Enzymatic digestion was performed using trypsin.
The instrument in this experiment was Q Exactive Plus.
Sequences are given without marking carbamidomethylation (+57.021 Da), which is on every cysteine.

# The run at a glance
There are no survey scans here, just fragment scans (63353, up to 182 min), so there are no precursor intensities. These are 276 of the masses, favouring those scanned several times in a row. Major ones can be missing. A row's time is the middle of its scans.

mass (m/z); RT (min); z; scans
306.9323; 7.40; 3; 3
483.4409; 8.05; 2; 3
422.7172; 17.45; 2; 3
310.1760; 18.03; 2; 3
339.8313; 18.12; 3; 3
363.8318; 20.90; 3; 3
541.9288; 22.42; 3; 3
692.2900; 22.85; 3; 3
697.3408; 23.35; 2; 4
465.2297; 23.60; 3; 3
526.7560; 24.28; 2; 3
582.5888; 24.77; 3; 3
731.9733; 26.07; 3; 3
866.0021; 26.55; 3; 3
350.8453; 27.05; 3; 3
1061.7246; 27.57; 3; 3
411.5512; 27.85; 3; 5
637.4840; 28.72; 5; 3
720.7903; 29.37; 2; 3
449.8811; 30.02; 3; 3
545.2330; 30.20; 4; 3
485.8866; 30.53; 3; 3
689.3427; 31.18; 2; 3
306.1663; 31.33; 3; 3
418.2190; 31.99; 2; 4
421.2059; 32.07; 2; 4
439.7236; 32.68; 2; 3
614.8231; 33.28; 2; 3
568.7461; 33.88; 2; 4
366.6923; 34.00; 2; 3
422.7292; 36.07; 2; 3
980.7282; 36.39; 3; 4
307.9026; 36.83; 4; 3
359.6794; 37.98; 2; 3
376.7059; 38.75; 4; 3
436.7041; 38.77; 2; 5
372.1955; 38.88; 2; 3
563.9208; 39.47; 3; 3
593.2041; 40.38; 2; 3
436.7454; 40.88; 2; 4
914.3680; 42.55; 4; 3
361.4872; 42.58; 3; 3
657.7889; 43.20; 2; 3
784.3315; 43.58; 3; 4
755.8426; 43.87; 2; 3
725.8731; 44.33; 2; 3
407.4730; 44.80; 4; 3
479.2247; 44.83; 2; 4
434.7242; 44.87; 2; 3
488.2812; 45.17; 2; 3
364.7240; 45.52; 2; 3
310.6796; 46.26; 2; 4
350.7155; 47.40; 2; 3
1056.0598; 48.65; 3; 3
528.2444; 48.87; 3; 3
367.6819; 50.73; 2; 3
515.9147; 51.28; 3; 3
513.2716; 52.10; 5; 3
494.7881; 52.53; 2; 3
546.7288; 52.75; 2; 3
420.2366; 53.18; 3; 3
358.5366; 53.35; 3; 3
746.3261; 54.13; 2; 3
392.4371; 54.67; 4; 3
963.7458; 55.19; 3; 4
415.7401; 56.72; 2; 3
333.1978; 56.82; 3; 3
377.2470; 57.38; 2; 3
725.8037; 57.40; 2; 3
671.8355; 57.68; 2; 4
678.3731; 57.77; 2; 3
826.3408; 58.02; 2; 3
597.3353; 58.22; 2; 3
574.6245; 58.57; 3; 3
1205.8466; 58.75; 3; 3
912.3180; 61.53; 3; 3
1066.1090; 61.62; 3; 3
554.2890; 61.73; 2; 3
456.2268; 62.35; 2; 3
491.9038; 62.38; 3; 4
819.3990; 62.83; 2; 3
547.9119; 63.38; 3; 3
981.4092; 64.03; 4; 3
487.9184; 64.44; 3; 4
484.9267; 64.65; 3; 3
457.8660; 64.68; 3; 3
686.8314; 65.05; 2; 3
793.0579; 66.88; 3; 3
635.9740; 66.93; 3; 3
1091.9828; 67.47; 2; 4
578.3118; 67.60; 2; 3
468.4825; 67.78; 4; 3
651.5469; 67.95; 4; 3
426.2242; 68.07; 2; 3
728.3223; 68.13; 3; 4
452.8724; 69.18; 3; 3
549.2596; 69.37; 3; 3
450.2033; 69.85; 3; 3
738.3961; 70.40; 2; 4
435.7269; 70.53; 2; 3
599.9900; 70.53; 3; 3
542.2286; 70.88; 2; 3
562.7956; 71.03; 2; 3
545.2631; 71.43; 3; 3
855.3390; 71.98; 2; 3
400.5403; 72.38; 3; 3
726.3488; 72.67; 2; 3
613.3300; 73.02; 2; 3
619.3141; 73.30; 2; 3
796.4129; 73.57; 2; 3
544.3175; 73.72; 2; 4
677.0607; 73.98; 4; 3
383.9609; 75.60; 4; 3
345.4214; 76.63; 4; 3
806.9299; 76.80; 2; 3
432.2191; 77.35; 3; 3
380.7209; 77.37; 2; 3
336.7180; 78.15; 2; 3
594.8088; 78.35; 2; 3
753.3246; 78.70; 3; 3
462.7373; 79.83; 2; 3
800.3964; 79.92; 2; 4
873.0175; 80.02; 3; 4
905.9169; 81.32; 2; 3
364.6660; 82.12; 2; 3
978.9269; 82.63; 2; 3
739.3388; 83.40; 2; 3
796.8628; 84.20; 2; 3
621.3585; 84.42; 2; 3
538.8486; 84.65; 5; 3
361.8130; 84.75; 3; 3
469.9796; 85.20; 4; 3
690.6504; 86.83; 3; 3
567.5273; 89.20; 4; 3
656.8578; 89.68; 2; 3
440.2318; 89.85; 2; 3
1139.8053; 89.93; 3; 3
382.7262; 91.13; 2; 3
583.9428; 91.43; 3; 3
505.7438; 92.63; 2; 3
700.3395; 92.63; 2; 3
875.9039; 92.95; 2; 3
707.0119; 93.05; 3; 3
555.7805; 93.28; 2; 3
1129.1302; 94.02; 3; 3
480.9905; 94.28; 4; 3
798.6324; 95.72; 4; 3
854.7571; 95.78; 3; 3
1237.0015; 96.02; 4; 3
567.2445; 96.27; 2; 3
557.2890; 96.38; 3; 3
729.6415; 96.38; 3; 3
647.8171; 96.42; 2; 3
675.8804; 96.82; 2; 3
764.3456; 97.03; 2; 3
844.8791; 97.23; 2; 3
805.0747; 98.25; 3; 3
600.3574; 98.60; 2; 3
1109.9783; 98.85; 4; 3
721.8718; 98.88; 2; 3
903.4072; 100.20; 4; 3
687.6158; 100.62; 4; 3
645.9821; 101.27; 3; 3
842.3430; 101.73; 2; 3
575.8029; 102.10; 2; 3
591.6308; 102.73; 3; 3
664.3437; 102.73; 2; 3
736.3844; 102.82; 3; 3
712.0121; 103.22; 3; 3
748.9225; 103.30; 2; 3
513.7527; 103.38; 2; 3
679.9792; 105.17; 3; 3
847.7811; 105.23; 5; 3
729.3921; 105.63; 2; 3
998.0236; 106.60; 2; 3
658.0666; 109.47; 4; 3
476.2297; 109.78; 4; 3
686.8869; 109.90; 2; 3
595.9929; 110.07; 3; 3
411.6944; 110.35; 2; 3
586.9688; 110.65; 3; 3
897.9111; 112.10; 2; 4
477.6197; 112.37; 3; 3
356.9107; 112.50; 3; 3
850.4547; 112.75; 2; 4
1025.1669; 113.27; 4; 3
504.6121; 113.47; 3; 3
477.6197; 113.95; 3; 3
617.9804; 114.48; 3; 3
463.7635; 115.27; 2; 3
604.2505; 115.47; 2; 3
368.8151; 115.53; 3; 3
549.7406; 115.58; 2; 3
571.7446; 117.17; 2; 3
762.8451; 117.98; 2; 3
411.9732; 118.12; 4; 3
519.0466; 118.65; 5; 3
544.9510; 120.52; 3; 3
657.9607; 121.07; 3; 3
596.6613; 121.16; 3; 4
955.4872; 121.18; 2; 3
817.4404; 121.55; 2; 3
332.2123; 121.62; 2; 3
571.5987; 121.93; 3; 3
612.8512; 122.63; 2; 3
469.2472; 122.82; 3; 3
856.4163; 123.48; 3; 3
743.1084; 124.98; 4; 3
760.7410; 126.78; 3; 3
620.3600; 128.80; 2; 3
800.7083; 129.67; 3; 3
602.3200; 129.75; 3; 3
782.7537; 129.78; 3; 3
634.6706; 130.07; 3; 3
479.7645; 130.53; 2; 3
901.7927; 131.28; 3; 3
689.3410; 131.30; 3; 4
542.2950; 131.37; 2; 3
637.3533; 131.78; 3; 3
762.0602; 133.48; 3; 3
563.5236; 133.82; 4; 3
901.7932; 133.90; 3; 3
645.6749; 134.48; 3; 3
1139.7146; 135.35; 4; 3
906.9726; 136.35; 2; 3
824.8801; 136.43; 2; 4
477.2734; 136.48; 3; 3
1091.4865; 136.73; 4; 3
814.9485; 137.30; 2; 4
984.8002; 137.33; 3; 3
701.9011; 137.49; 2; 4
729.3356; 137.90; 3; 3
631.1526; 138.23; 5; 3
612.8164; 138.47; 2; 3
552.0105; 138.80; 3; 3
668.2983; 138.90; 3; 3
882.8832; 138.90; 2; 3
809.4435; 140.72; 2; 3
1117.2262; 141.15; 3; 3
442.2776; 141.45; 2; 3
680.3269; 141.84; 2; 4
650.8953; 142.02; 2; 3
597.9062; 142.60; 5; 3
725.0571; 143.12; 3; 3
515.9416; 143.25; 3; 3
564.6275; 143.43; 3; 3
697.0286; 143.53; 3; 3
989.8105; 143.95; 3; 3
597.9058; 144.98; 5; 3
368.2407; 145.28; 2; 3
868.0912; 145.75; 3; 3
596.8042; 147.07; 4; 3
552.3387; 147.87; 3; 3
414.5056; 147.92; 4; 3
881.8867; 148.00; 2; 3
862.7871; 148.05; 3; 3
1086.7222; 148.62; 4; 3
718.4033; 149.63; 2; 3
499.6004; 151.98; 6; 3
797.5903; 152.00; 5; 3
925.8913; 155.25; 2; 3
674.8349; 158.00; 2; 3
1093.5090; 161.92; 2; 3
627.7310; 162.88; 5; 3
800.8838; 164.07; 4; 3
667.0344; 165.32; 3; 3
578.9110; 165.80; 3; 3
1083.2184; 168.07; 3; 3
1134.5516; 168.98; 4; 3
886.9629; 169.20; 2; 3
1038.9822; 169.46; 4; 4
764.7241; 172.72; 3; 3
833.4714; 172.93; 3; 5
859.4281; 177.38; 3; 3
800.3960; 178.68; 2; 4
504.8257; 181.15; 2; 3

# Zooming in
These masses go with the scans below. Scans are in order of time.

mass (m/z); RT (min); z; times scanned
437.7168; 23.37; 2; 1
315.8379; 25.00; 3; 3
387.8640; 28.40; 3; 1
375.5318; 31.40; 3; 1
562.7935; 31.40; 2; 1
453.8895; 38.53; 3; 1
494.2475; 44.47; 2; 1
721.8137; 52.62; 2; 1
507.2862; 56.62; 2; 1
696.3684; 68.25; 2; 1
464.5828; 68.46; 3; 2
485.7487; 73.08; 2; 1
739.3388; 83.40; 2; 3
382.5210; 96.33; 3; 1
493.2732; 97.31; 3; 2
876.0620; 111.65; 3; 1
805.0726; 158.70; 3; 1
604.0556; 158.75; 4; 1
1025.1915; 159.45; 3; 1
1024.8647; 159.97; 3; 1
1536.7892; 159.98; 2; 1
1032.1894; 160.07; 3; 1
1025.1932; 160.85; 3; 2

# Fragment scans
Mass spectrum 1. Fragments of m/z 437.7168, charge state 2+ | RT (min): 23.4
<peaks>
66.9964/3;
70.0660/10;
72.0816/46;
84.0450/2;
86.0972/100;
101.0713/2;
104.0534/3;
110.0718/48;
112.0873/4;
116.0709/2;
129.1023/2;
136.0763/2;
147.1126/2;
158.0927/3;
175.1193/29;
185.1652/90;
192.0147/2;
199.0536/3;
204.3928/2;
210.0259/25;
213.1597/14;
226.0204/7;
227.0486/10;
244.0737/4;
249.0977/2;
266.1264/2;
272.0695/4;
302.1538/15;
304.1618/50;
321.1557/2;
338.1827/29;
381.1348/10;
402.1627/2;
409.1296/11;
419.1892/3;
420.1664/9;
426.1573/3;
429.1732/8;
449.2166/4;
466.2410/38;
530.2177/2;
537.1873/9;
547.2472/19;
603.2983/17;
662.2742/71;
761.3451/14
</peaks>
Ion assignments: {"imm(V)": 72.0816, "imm(E-H2O)": 84.0450, "imm(L/I)": 86.0972, "imm(Q)": 101.0713, "imm(R-NH3)": 112.0873, "y1-NH3": 158.0927, "y1": 175.1193, "a2": 185.1652, "b2": 213.1597, "y2": 304.1618, "y3-NH3": 402.1627, "y3": 419.1892, "y4-NH3": 530.2177, "y4": 547.2472, "y5": 662.2742, "y6": 761.3451}
Sequence: LVDQDER
Certainty: 99%
Also possible: -

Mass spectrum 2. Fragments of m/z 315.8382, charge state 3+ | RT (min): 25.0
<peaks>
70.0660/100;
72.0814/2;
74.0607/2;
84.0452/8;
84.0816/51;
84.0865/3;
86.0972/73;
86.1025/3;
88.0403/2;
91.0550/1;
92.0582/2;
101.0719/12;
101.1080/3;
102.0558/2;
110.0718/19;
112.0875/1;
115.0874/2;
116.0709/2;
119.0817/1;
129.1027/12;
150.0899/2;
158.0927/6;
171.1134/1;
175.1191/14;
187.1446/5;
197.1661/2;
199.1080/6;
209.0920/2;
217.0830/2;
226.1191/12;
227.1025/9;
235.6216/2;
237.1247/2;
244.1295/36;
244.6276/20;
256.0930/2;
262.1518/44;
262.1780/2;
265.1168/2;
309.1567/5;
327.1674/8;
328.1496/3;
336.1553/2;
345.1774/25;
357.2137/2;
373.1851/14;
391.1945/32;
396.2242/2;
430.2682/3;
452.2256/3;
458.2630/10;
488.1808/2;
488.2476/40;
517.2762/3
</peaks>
Ion assignments: {"imm(P)": 70.0660, "imm(T)": 74.0607, "imm(E-H2O)": 84.0452, "imm(K-NH3)": 84.0816, "imm(L/I)": 86.0972, "imm(D)": 88.0403, "a1": 101.1080, "imm(E)": 102.0558, "imm(R-NH3)": 112.0875, "y1-NH3": 158.0927, "y1": 175.1191, "int(DT)": 217.0830, "b2-H2O": 226.1191, "b2-NH3": 227.1025, "y4-H2O²⁺": 235.6216, "b2": 244.1295, "y4²⁺": 244.6276, "y2": 262.1518, "b3-H2O": 327.1674, "b3-NH3": 328.1496, "b3": 345.1774, "y3-H2O": 373.1851, "y3": 391.1945, "a4": 430.2682, "b4": 458.2630, "y4": 488.2476}
Sequence: KDTLPESR
Certainty: 99%
Also possible: -

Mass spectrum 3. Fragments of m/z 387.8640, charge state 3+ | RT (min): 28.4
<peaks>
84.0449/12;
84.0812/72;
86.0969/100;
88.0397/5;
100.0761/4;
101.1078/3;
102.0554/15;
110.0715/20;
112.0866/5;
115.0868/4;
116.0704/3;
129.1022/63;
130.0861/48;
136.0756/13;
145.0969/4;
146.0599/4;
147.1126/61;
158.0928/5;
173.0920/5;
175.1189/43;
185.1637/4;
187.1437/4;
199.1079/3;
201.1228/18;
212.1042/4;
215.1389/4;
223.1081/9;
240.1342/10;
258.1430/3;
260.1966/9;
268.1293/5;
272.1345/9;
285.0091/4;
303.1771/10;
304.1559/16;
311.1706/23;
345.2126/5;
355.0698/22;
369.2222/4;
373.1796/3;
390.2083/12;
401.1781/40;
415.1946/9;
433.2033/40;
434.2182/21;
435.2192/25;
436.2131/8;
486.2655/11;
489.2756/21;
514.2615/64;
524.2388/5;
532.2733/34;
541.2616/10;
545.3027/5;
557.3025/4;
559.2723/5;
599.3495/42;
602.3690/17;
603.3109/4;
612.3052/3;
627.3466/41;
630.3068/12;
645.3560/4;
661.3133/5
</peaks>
Ion assignments: {"imm(E-H2O)": 84.0449, "imm(K-NH3)": 84.0812, "imm(D)": 88.0397, "a1": 101.1078, "imm(E)": 102.0554, "imm(R-NH3)": 112.0866, "y1-NH3": 158.0928, "y1": 175.1189, "int(SAV-H2O)": 240.1342, "int(SAV)": 258.1430, "y3-H2O": 415.1946, "y3": 433.2033, "y4-H2O": 514.2615, "y4": 532.2733, "b5-H2O": 541.2616, "b5": 559.2723, "y5": 603.3109, "b6-H2O": 612.3052, "b6": 630.3068}
Sequence: KVDESAVEER
Certainty: 99%
Also possible: -

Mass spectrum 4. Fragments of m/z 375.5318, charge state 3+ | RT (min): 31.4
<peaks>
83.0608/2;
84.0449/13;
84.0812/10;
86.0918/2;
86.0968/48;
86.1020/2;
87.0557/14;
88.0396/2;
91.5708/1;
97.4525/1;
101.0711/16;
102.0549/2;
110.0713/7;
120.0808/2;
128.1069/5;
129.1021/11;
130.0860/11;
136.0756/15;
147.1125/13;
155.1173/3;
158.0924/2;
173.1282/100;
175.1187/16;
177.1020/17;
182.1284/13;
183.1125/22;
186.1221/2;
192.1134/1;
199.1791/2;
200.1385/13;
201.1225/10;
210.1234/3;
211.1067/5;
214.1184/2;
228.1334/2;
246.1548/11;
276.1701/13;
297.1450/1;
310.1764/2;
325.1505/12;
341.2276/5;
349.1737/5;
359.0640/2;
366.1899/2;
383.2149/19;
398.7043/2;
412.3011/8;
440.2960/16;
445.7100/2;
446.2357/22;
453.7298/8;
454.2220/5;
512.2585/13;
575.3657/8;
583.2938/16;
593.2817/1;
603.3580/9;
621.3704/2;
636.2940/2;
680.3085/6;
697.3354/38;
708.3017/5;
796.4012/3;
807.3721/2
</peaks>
Ion assignments: {"imm(E-H2O)": 84.0449, "imm(L/I)": 86.0968, "imm(N)": 87.0557, "imm(Q)": 101.0711, "imm(E)": 102.0549, "imm(H)": 110.0713, "y1-NH3": 158.0924, "a2": 173.1282, "y1": 175.1187, "b2-H2O": 183.1125, "int(VN-CO)": 186.1221, "y3²⁺": 192.1134, "int(QV-CO)": 200.1385, "b2": 201.1225, "int(VN)": 214.1184, "int(QV)": 228.1334, "y2": 246.1548, "y6²⁺": 349.1737, "y3-NH3": 366.1899, "y3": 383.2149, "y7²⁺": 398.7043, "y8-H2O²⁺": 453.7298, "y8-NH3²⁺": 454.2220, "y4": 512.2585, "y5": 583.2938, "y6-NH3": 680.3085, "y6": 697.3354, "y7": 796.4012}
Sequence: SLQVNAEHAR
Certainty: 99%
Also possible: -

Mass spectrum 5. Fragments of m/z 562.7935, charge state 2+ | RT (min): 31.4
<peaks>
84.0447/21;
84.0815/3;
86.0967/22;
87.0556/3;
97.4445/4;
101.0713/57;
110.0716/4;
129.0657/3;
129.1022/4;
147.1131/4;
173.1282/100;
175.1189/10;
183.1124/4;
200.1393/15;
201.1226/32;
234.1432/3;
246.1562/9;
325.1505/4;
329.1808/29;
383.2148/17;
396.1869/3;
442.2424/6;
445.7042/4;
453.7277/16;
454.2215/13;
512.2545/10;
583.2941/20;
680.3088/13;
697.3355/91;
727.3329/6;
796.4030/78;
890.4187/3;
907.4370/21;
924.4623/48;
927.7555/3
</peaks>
Same neutral mass as scan 4, in a different charge state and at about the same time. The peaks in common include scan 4's b2, y1, y2, y3, y4, y5, y6 and y7.
Ion assignments: {"imm(E-H2O)": 84.0447, "imm(L/I)": 86.0967, "imm(N)": 87.0556, "imm(Q)": 101.0713, "imm(H)": 110.0716, "a2": 173.1282, "y1": 175.1189, "b2-H2O": 183.1124, "b2": 201.1226, "y2": 246.1562, "b3": 329.1808, "y3": 383.2148, "y8-H2O²⁺": 453.7277, "y8-NH3²⁺": 454.2215, "y4": 512.2545, "y5": 583.2941, "y6-NH3": 680.3088, "y6": 697.3355, "y7": 796.4030, "y8-NH3": 907.4370, "y8": 924.4623}
Sequence: SLQVNAEHAR
Certainty: 99%
Also possible: -

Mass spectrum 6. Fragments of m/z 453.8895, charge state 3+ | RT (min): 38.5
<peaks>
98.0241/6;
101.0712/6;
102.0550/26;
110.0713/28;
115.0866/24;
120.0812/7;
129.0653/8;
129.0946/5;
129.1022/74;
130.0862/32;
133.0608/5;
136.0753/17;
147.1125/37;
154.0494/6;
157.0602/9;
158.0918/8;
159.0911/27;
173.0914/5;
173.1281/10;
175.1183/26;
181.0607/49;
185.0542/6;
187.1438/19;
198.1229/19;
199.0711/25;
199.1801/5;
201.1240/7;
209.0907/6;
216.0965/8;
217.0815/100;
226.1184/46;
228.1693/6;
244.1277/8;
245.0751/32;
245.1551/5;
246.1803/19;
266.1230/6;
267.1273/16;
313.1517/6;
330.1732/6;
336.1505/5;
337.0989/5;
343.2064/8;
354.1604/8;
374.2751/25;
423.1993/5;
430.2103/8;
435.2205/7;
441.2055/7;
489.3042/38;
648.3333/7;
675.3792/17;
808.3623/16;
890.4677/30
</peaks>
Ion assignments: {"imm(Q)": 101.0712, "imm(E)": 102.0550, "y1-H2O": 129.1022, "y1-NH3": 130.0862, "y1": 147.1125, "imm(W)": 159.0911, "a2": 217.0815, "y2-H2O": 228.1693, "b2": 245.0751, "y4²⁺": 245.1551, "y2": 246.1803, "int(PQS)": 313.1517, "y3": 374.2751, "int(WDK)": 430.2103, "int(PQSQ)": 441.2055, "y4": 489.3042, "y5": 675.3792, "y7": 890.4677}
Sequence: DEPQSQWDKVK
Certainty: 99%
Also possible: -

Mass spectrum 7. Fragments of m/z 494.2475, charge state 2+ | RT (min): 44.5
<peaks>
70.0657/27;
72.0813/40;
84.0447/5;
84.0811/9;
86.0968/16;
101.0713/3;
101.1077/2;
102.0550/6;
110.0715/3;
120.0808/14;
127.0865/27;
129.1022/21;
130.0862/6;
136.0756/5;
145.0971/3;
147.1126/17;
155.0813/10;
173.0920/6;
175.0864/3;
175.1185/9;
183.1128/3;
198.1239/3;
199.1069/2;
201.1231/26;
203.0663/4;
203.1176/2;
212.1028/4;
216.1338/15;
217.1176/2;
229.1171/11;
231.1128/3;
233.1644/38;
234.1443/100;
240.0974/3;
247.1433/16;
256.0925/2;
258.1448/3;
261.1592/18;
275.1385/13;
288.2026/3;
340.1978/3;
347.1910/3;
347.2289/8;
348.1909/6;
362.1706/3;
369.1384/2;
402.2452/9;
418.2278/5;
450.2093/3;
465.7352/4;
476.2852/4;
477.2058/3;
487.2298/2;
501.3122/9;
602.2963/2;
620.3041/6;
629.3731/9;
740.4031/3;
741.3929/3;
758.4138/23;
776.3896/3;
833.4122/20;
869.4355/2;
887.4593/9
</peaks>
Ion assignments: {"imm(P)": 70.0657, "imm(V)": 72.0813, "imm(E-H2O)": 84.0447, "imm(K-NH3)": 84.0811, "imm(K)": 101.1077, "imm(E)": 102.0550, "a2": 127.0865, "y1-H2O": 129.1022, "y1-NH3": 130.0862, "y1": 147.1126, "b2": 155.0813, "b3": 212.1028, "y2-H2O": 258.1448, "y3": 347.1910, "y4": 418.2278, "y9²⁺": 465.7352, "y5-H2O": 602.2963, "y5": 620.3041, "y7": 776.3896, "y8": 833.4122}
Sequence: GPGGVW(ox)AAEK
Certainty: 90%
Also possible: -

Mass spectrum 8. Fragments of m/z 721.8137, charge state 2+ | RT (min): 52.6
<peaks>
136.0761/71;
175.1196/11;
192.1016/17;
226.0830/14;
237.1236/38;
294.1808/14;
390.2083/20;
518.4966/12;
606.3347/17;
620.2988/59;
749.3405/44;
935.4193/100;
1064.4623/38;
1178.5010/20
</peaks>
Ion assignments: {"imm(Y)": 136.0761, "y1": 175.1196, "a2": 237.1236, "y3": 390.2083, "y5": 620.2988, "y6": 749.3405, "y7": 935.4193, "y8": 1064.4623, "y9": 1178.5010}
Sequence: YTNEWETESQR
Certainty: 99%
Also possible: -

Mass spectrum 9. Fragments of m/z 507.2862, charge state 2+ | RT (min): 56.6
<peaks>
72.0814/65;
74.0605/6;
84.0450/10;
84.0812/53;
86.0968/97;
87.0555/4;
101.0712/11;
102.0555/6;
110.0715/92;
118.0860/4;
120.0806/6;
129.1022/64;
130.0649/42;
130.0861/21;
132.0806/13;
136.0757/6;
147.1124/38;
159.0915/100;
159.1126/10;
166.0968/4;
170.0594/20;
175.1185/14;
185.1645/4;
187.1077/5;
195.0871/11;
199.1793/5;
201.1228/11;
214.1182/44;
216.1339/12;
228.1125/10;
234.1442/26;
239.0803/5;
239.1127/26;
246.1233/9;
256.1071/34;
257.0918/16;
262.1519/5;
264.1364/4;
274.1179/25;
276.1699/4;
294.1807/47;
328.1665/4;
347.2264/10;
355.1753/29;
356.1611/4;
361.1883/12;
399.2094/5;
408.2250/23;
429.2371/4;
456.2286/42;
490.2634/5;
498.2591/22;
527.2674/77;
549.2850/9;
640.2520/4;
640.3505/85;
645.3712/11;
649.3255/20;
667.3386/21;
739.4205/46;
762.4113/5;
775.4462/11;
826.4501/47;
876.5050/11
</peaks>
Ion assignments: {"imm(T)": 74.0605, "imm(K-NH3)": 84.0812, "imm(L/I)": 86.0968, "imm(H)": 110.0715, "y1-H2O": 129.1022, "y1-NH3": 130.0861, "y1": 147.1124, "y2-H2O": 216.1339, "y2": 234.1442, "b2": 239.1127, "y3": 347.2264, "y5": 549.2850, "b6-H2O": 649.3255, "b6": 667.3386, "b7-H2O": 762.4113, "y7": 775.4462, "y8": 876.5050}
Sequence: HTLISDISK
Certainty: 99%
Also possible: -

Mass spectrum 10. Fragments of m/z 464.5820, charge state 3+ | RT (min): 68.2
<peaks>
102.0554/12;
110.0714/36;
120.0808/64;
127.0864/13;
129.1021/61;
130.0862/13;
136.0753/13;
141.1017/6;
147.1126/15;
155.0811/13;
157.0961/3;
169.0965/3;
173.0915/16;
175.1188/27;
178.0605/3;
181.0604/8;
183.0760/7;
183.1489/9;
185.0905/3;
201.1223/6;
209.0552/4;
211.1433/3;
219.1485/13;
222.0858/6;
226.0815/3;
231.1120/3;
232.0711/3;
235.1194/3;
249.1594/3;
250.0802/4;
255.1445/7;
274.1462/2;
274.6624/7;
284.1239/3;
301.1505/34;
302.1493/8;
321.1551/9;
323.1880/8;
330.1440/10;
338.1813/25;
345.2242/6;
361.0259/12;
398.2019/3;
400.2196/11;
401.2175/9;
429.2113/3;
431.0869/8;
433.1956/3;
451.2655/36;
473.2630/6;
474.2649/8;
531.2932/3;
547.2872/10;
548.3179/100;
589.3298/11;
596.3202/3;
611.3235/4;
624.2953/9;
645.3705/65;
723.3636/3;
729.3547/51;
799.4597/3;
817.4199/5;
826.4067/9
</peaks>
Ion assignments: {"a1": 102.0554, "imm(F)": 120.0808, "imm(Y)": 136.0753, "a2": 173.0915, "y1": 175.1188, "b2-H2O": 183.0760, "int(PI-CO)": 183.1489, "int(PI)": 211.1433, "y4²⁺": 274.6624, "int(KGD)": 301.1505, "y2-NH3": 321.1551, "y5²⁺": 323.1880, "b3-H2O": 330.1440, "y2": 338.1813, "int(KGDP)": 398.2019, "int(VKGD)": 400.2196, "b4-H2O": 429.2113, "y3": 451.2655, "y8²⁺": 473.2630, "y4-NH3": 531.2932, "y4": 548.3179, "y5": 645.3705, "b7-H2O": 729.3547, "y7": 817.4199, "b8-H2O": 826.4067}
Sequence: EAFVKGDPPIYR
Certainty: 99%
Also possible: -

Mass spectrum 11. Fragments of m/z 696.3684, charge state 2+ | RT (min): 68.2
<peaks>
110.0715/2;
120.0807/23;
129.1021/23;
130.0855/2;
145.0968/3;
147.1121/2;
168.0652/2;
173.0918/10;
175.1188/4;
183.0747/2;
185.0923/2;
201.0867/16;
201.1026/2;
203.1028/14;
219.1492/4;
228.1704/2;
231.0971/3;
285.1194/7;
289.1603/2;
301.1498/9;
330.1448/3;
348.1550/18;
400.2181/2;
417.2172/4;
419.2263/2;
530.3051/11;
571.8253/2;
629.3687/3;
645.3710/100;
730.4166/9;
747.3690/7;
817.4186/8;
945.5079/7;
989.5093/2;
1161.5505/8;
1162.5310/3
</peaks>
The same neutral mass as scan 10, at another charge and at about the same time. Shared peaks include that scan's y1, y5 and y7.
Ion assignments: {"imm(F)": 120.0807, "a2": 173.0918, "y1": 175.1188, "b2-H2O": 183.0747, "b2": 201.0867, "int(VK)": 228.1704, "int(KGD)": 301.1498, "b3-H2O": 330.1448, "b3": 348.1550, "int(VKGD)": 400.2181, "y4-H2O": 530.3051, "y5": 645.3710, "b7": 747.3690, "y7": 817.4186, "y8": 945.5079}
Sequence: EAFVKGDPPIYR
Certainty: 99%
Also possible: -

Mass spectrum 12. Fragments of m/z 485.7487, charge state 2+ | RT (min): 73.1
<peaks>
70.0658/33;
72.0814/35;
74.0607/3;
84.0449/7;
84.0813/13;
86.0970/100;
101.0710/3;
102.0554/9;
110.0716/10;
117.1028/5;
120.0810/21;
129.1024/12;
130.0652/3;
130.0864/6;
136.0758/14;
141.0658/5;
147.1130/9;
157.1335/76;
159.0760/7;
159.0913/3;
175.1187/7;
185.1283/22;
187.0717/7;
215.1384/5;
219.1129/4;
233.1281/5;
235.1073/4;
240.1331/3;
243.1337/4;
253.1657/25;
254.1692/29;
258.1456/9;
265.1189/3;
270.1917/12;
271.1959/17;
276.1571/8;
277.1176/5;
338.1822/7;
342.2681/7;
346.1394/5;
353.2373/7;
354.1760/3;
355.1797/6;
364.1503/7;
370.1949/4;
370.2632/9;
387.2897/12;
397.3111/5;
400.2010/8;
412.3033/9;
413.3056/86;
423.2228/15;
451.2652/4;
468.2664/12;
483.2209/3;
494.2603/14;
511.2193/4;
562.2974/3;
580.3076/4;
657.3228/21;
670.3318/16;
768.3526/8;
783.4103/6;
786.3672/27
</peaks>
Ion assignments: {"imm(E-H2O)": 84.0449, "imm(K-NH3)": 84.0813, "imm(L/I)": 86.0970, "imm(E)": 102.0554, "imm(F)": 120.0810, "y1-H2O": 129.1024, "y1-NH3": 130.0864, "imm(Y)": 136.0758, "y1": 147.1130, "a2": 157.1335, "b2": 185.1283, "int(LE-CO)": 215.1384, "int(AF)": 219.1129, "int(YA)": 235.1073, "int(LE)": 243.1337, "y2-H2O": 258.1456, "y2": 276.1571, "int(FE)": 277.1176, "int(EYA-H2O)": 346.1394, "int(EYA)": 364.1503, "y3": 423.2228, "y4": 494.2603, "int(EYAF)": 511.2193, "y5": 657.3228, "y6-H2O": 768.3526, "y6": 786.3672}
Sequence: ALEYAFEK
Certainty: 99%
Also possible: -

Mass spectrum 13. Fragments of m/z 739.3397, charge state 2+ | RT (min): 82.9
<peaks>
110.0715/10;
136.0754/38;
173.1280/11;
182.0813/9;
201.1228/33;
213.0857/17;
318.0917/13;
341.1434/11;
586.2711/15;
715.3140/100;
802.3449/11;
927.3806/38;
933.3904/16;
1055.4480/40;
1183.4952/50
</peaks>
Ion assignments: {"imm(Y)": 136.0754, "y1": 182.0813, "int(PD)": 213.0857, "int(PDQ)": 341.1434, "b4": 586.2711, "b5": 715.3140, "b7": 927.3806, "b8": 1055.4480, "b9": 1183.4952}
Sequence: NRWEEPDQQLY
Certainty: 99%
Also possible: -

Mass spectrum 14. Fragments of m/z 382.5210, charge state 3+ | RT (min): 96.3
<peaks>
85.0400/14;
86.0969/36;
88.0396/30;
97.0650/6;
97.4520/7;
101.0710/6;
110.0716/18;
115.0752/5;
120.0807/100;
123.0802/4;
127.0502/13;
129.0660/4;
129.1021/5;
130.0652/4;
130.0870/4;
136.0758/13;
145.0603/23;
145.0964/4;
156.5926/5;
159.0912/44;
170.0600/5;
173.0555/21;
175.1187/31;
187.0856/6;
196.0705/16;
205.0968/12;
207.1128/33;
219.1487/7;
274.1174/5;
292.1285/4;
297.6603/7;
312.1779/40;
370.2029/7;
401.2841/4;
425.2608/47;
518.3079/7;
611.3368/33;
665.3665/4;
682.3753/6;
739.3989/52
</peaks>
Ion assignments: {"imm(L/I)": 86.0969, "a1": 88.0396, "int(GA-CO)": 101.0710, "imm(H)": 110.0716, "imm(F)": 120.0807, "int(GA)": 129.0660, "a2": 145.0603, "y2²⁺": 156.5926, "imm(W)": 159.0912, "b2": 173.0555, "y1": 175.1187, "int(FG)": 205.0968, "int(GSF-H2O)": 274.1174, "int(GSF)": 292.1285, "y4-NH3²⁺": 297.6603, "y2": 312.1779, "y6²⁺": 370.2029, "y3": 425.2608, "y4": 611.3368, "y5": 682.3753, "y6": 739.3989}
Sequence: DGSFGAWLHR
Certainty: 99%
Also possible: -

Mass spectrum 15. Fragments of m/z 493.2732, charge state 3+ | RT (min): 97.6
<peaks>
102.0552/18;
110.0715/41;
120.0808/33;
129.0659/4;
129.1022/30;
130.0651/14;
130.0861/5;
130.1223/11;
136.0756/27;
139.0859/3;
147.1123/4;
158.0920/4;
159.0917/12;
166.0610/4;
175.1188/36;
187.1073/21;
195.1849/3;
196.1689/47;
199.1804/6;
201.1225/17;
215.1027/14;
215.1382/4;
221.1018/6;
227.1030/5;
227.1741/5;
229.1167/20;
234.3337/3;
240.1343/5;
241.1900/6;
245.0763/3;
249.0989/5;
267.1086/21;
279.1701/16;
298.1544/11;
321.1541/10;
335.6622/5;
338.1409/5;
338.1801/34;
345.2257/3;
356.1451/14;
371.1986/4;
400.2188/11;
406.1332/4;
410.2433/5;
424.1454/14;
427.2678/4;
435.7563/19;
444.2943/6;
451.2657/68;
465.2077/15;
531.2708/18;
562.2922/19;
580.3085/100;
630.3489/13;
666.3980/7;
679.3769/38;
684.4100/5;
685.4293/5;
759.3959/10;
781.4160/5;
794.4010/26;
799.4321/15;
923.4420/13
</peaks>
Ion assignments: {"imm(E)": 102.0552, "imm(F)": 120.0808, "y1-H2O": 129.1022, "y1-NH3": 130.0861, "y1": 147.1123, "b3": 371.1986, "y5-H2O": 562.2922, "y5": 580.3085, "y6": 679.3769, "b7-H2O": 781.4160, "b7": 799.4321}
Sequence: QELLAMLVNFATK
Certainty: 90%
Also possible: -

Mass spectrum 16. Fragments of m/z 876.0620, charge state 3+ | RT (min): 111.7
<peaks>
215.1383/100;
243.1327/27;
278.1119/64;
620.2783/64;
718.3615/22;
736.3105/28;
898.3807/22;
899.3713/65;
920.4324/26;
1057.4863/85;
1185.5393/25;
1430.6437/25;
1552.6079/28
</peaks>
Ion assignments: {"a2": 215.1383, "b2": 243.1327, "int(YN)": 278.1119, "y6": 718.3615, "y8": 920.4324, "y9": 1057.4863, "y10": 1185.5393, "y12": 1430.6437}
Sequence: EIYNFSEAEINMQHSDTLEAER
Certainty: 90%
Also possible: -

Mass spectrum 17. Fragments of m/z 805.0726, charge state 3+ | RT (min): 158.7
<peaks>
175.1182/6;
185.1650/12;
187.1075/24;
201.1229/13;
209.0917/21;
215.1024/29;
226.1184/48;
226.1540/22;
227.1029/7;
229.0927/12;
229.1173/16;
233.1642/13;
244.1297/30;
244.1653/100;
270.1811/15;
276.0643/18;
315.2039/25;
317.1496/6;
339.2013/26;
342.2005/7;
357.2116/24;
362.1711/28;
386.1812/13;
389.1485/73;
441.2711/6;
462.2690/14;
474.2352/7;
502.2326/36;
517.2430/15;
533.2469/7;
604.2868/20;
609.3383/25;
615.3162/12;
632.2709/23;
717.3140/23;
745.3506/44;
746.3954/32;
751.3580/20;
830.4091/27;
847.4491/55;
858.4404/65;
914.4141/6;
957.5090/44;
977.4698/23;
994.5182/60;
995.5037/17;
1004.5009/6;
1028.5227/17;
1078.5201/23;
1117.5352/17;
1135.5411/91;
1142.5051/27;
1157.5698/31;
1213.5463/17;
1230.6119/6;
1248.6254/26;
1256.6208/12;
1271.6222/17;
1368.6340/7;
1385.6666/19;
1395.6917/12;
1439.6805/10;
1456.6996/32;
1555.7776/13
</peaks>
Ion assignments: {"int(DL-CO)": 201.1229, "b2-H2O": 226.1184, "y2-H2O": 226.1540, "b2-NH3": 227.1029, "int(NN)": 229.0927, "int(DL)": 229.1173, "b2": 244.1297, "y2": 244.1653, "int(CD)": 276.0643, "y3": 315.2039, "b3-H2O": 339.2013, "int(DLL)": 342.2005, "b3": 357.2116, "int(FTH)": 386.1812, "int(LCD)": 389.1485, "int(DLLV)": 441.2711, "y4": 462.2690, "int(LCDL)": 502.2326, "b4": 517.2430, "int(FTHF)": 533.2469, "y5": 609.3383, "b5": 632.2709, "b6": 745.3506, "y6": 746.3954, "y7-NH3": 830.4091, "y7": 847.4491, "b7": 858.4404, "b8": 957.5090, "y8-NH3": 977.4698, "y8": 994.5182, "y9": 1157.5698, "b11": 1256.6208, "y10": 1271.6222, "y11-NH3": 1368.6340, "y11": 1385.6666, "y12-NH3": 1439.6805, "y12": 1456.6996, "y13": 1555.7776}
Sequence: DKLCDLLVANNYFTHFFAPK
Certainty: 99%
Also possible: -

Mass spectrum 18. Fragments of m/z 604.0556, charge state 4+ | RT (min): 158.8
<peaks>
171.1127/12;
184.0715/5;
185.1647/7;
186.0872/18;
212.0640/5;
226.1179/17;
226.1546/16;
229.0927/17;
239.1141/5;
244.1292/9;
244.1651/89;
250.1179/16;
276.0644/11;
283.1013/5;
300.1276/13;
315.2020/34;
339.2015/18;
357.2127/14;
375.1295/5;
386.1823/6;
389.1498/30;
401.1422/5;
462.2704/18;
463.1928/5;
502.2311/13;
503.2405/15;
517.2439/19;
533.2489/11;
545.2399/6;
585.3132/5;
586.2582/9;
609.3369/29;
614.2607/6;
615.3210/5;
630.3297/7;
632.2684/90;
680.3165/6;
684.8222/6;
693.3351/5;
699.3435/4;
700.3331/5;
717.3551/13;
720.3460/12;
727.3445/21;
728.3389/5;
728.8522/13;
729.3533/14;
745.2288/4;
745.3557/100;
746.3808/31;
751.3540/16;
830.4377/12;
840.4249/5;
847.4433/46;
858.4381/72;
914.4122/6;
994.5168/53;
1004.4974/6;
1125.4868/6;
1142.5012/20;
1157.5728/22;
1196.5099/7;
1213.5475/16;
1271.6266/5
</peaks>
The same neutral mass as scan 17, at another charge and at about the same time. Shared peaks include that scan's y2, y3, y4, y5, y7, y8, y9 and y10.
Ion assignments: {"int(VA)": 171.1127, "int(AN)": 186.0872, "b2-H2O": 226.1179, "y2-H2O": 226.1546, "int(NN)": 229.0927, "int(TH)": 239.1141, "b2": 244.1292, "y2": 244.1651, "b4-H2O²⁺": 250.1179, "int(CD)": 276.0644, "int(ANN)": 300.1276, "y3": 315.2020, "b3-H2O": 339.2015, "b3": 357.2127, "int(FTH)": 386.1823, "int(LCD)": 389.1498, "y4": 462.2704, "int(ANNY)": 463.1928, "int(LCDL)": 502.2311, "int(HFFA)": 503.2405, "b4": 517.2439, "int(FTHF)": 533.2489, "y5": 609.3369, "b5-H2O": 614.2607, "b5": 632.2684, "y11-NH3²⁺": 684.8222, "y11²⁺": 693.3351, "b17³⁺": 700.3331, "a6": 717.3551, "y12-NH3²⁺": 720.3460, "b6-H2O": 727.3445, "y12²⁺": 728.8522, "y12²⁺ M+1": 729.3533, "b6": 745.3557, "a7": 830.4377, "b7-H2O": 840.4249, "y7": 847.4433, "b7": 858.4381, "y8": 994.5168, "y9": 1157.5728, "y10": 1271.6266}
Sequence: DKLCDLLVANNYFTHFFAPK
Certainty: 99%
Also possible: -

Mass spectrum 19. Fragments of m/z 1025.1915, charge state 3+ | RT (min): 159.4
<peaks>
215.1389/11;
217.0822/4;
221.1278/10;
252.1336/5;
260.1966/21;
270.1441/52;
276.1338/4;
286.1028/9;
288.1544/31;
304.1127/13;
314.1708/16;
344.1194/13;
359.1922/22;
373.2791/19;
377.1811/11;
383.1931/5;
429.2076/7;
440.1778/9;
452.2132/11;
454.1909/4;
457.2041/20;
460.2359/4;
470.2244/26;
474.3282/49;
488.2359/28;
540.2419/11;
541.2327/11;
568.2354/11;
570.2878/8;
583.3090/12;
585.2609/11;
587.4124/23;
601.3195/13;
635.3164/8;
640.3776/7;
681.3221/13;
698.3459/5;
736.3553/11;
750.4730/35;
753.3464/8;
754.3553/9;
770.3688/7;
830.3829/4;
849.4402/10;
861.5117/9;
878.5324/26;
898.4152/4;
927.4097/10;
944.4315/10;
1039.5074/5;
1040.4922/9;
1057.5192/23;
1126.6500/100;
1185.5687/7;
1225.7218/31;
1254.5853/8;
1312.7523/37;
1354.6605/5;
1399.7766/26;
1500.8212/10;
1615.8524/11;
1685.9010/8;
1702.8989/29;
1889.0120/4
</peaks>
Ion assignments: {"int(LT)": 215.1389, "int(DT)": 217.0822, "y2": 260.1966, "b3-H2O": 270.1441, "int(FQ)": 276.1338, "int(SDT-H2O)": 286.1028, "b3": 288.1544, "int(SDT)": 304.1127, "int(IAE)": 314.1708, "int(NN(deam)N)": 344.1194, "b4": 359.1922, "y3": 373.2791, "int(TFQ)": 377.1811, "int(LNN(deam)N)": 457.2041, "b5-H2O": 470.2244, "y4": 474.3282, "b5": 488.2359, "int(TFQY)": 540.2419, "b6-H2O": 583.3090, "y5": 587.4124, "b6": 601.3195, "b7-NH3": 698.3459, "y6": 750.4730, "b8": 830.3829, "y7-NH3": 861.5117, "y7": 878.5324, "b9-NH3": 927.4097, "b9": 944.4315, "b10-H2O": 1039.5074, "b10-NH3": 1040.4922, "b10": 1057.5192, "y9": 1126.6500, "b11": 1185.5687, "y10": 1225.7218, "b12-H2O": 1254.5853, "y11": 1312.7523, "b13-NH3": 1354.6605, "y12": 1399.7766, "y13": 1500.8212, "y14": 1615.8524, "y15": 1702.8989, "y17": 1889.0120}
Sequence: SSIAELNN(deam)NIQSVSDTSSVTFQYLTLLK
Certainty: 50%
Also possible: SSIAELN(deam)NNIQSVSDTSSVTFQYLTLLK 45%

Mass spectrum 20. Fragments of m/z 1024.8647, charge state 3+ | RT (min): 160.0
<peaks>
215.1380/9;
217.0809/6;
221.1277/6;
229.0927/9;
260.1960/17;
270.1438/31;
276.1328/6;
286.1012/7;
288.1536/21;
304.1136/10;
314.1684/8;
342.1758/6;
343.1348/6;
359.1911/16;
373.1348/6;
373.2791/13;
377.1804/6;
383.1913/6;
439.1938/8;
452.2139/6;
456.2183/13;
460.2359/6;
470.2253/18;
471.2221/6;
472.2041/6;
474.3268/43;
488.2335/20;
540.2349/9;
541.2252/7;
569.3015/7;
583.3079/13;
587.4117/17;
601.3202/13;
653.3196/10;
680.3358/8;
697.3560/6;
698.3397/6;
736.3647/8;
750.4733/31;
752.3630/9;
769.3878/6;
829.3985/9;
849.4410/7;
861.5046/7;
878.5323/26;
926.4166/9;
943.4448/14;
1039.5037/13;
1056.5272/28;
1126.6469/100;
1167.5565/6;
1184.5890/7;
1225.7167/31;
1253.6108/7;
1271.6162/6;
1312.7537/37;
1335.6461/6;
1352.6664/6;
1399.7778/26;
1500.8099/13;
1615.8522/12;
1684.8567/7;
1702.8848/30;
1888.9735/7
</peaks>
Ion assignments: {"int(LT)": 215.1380, "int(DT)": 217.0809, "int(NN)": 229.0927, "y2": 260.1960, "b3-H2O": 270.1438, "int(FQ)": 276.1328, "int(SDT-H2O)": 286.1012, "b3": 288.1536, "int(SDT)": 304.1136, "int(IAE)": 314.1684, "int(LNN)": 342.1758, "int(NNN)": 343.1348, "b4": 359.1911, "y3": 373.2791, "int(TFQ)": 377.1804, "int(FQY)": 439.1938, "int(LNNN)": 456.2183, "a5": 460.2359, "b5-H2O": 470.2253, "y4": 474.3268, "b5": 488.2335, "b6-H2O": 583.3079, "y5": 587.4117, "b6": 601.3202, "b7-H2O": 697.3560, "b7-NH3": 698.3397, "y6": 750.4733, "b8": 829.3985, "y7-NH3": 861.5046, "y7": 878.5323, "b9-NH3": 926.4166, "b9": 943.4448, "b10-NH3": 1039.5037, "b10": 1056.5272, "y9": 1126.6469, "b11-NH3": 1167.5565, "b11": 1184.5890, "y10": 1225.7167, "b12-H2O": 1253.6108, "b12": 1271.6162, "y11": 1312.7537, "b13-H2O": 1352.6664, "y12": 1399.7778, "y14": 1615.8522, "y15": 1702.8848, "y17": 1888.9735}
Sequence: SSIAELNNNIQSVSDTSSVTFQYLTLLK
Certainty: 99%
Also possible: -

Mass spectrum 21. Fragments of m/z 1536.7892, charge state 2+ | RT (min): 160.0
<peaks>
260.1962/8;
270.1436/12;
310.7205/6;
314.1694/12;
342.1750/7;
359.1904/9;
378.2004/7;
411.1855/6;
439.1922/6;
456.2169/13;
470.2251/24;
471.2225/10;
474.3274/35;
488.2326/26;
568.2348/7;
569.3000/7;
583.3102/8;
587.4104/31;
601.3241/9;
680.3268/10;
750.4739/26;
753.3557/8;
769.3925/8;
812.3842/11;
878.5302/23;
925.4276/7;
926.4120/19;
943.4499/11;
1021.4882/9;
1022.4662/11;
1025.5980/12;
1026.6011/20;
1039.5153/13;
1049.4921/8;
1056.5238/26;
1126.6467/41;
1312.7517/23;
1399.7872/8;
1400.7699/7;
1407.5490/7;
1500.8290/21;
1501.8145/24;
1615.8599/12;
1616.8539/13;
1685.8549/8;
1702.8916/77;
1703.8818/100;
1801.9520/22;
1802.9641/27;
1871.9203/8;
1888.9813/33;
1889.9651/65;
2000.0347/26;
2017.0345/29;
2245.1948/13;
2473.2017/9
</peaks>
The same neutral mass as scan 20, in a different charge state and at about the same time. Shared peaks include that scan's y6, y7, y9, y11, y12, y14, y15 and y17.
Ion assignments: {"y2": 260.1962, "b3-H2O": 270.1436, "int(IAE)": 314.1694, "int(LNN)": 342.1750, "b4": 359.1904, "int(YLT)": 378.2004, "int(LNNN)": 456.2169, "b5-H2O": 470.2251, "y4": 474.3274, "b5": 488.2326, "b6-H2O": 583.3102, "y5": 587.4104, "b6": 601.3241, "y6": 750.4739, "b8-NH3": 812.3842, "y7": 878.5302, "b9-H2O": 925.4276, "b9-NH3": 926.4120, "b9": 943.4499, "y8": 1025.5980, "b10-NH3": 1039.5153, "b10": 1056.5238, "y9": 1126.6467, "y11": 1312.7517, "y12": 1399.7872, "y13": 1500.8290, "y14": 1615.8599, "y14 M+1": 1616.8539, "y15-NH3": 1685.8549, "y15": 1702.8916, "y15 M+1": 1703.8818, "y16": 1801.9520, "y16 M+1": 1802.9641, "y17": 1888.9813, "y18-NH3": 2000.0347, "y18": 2017.0345}
Sequence: SSIAELNNNIQSVSDTSSVTFQYLTLLK
Certainty: 99%
Also possible: -

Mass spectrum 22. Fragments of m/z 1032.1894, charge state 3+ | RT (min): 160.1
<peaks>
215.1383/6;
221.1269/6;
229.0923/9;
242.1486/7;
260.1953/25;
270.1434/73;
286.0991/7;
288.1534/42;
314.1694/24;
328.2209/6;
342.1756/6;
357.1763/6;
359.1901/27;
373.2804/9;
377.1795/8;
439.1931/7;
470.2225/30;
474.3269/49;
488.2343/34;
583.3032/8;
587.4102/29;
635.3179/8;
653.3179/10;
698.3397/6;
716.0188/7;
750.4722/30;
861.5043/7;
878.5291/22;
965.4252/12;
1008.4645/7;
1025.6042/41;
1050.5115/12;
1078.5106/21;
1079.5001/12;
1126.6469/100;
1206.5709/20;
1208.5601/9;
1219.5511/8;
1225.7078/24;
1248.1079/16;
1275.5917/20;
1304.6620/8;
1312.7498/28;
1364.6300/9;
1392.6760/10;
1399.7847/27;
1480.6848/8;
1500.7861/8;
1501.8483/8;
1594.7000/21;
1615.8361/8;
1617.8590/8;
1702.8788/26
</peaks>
Compared with scan 20, this peptide measures about 21.97 Da heavier. Shared peaks include scan 20's y6, y7, y9, y10, y11, y12, y14 and y15. Shifted by that mass: scan 20's b9 to 965.4252, b10 to 1078.5106, b11 to 1206.5709.
Ion assignments: {"int(LT)": 215.1383, "int(NN)": 229.0923, "int(IQ)": 242.1486, "y2": 260.1953, "b3-H2O": 270.1434, "b3": 288.1534, "int(LTL)": 328.2209, "int(LNN)": 342.1756, "b4": 359.1901, "y3": 373.2804, "int(TFQ)": 377.1795, "int(FQY)": 439.1931, "y4": 474.3269, "y5": 587.4102, "y6": 750.4722, "y7-NH3": 861.5043, "y7": 878.5291, "b9": 965.4252, "y8": 1025.6042, "a10": 1050.5115, "b10": 1078.5106, "y9": 1126.6469, "b11": 1206.5709, "y10": 1225.7078, "b12-H2O": 1275.5917, "y11": 1312.7498, "b13": 1392.6760, "y12": 1399.7847, "y14": 1615.8361, "y15": 1702.8788}
Sequence: SSIAELNNNIQSVSDTSSVTFQYLTLLK plus a sodium ion in place of a proton (+21.982 Da), site not determined
Certainty: 90%
Also possible: -

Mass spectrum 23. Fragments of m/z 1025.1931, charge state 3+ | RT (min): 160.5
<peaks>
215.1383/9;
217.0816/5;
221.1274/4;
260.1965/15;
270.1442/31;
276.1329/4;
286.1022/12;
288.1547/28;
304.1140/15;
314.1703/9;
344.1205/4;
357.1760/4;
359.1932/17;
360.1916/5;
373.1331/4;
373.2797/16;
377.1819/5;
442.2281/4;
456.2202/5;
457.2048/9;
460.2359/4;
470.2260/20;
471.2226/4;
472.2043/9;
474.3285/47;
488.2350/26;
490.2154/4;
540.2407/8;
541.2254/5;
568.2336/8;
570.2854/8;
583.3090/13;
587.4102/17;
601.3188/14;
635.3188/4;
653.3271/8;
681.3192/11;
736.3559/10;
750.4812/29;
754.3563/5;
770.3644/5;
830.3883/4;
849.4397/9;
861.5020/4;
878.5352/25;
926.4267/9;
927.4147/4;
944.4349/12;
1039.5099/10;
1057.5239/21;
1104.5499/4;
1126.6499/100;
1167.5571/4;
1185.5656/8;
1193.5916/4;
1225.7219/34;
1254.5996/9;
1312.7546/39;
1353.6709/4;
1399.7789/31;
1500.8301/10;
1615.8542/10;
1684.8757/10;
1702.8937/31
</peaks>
Compared with scan 20, the neutral mass is about 0.99 Da heavier. Recurring here: scan 20's y6, y7, y9, y10, y11, y12, y14 and y15. Shifted by that mass: scan 20's b8 to 830.3883, b9 to 944.4349, b10 to 1057.5239, b11 to 1185.5656.
Ion assignments: {"int(LT)": 215.1383, "int(DT)": 217.0816, "y2": 260.1965, "b3-H2O": 270.1442, "int(FQ)": 276.1329, "int(SDT-H2O)": 286.1022, "b3": 288.1547, "int(SDT)": 304.1140, "int(IAE)": 314.1703, "int(NN(deam)N)": 344.1205, "int(ELN)": 357.1760, "b4": 359.1932, "y3": 373.2797, "int(TFQ)": 377.1819, "int(LNN(deam)N)": 457.2048, "b5-H2O": 470.2260, "int(N(deam)NIQ)": 471.2226, "int(ELNN(deam))": 472.2043, "y4": 474.3285, "b5": 488.2350, "b6-H2O": 583.3090, "y5": 587.4102, "b6": 601.3188, "y6": 750.4812, "b8": 830.3883, "y7-NH3": 861.5020, "y7": 878.5352, "b9-H2O": 926.4267, "b9-NH3": 927.4147, "b9": 944.4349, "b10-H2O": 1039.5099, "b10": 1057.5239, "y9": 1126.6499, "b11-H2O": 1167.5571, "b11": 1185.5656, "y10": 1225.7219, "b12-H2O": 1254.5996, "y11": 1312.7546, "b13-H2O": 1353.6709, "y12": 1399.7789, "y13": 1500.8301, "y14": 1615.8542, "y15-H2O": 1684.8757, "y15": 1702.8937}
Sequence: SSIAELNN(deam)NIQSVSDTSSVTFQYLTLLK
Certainty: 60%
Also possible: SSIAELN(deam)NNIQSVSDTSSVTFQYLTLLK 35%; SSIAELNNN(deam)IQSVSDTSSVTFQYLTLLK 5%

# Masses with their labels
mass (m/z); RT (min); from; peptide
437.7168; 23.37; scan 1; LVDQDER
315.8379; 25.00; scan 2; KDTLPESR
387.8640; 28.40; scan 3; KVDESAVEER
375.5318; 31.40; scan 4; SLQVNAEHAR
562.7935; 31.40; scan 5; SLQVNAEHAR
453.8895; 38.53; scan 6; DEPQSQWDKVK
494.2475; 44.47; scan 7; GPGGVW(ox)AAEK
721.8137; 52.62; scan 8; YTNEWETESQR
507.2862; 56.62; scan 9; HTLISDISK
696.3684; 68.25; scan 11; EAFVKGDPPIYR
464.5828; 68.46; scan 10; EAFVKGDPPIYR
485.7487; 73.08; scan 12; ALEYAFEK
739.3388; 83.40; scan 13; NRWEEPDQQLY
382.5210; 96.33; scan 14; DGSFGAWLHR
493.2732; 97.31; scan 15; QELLAMLVNFATK
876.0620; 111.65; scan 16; EIYNFSEAEINMQHSDTLEAER
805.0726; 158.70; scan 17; DKLCDLLVANNYFTHFFAPK
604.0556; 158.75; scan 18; DKLCDLLVANNYFTHFFAPK
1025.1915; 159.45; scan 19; SSIAELNN(deam)NIQSVSDTSSVTFQYLTLLK (site uncertain)
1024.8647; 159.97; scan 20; SSIAELNNNIQSVSDTSSVTFQYLTLLK
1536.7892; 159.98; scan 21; SSIAELNNNIQSVSDTSSVTFQYLTLLK
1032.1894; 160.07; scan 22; SSIAELNNNIQSVSDTSSVTFQYLTLLK with a sodium ion in place of a proton (+21.982 Da) (unlocalised)
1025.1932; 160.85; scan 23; SSIAELNN(deam)NIQSVSDTSSVTFQYLTLLK (site uncertain)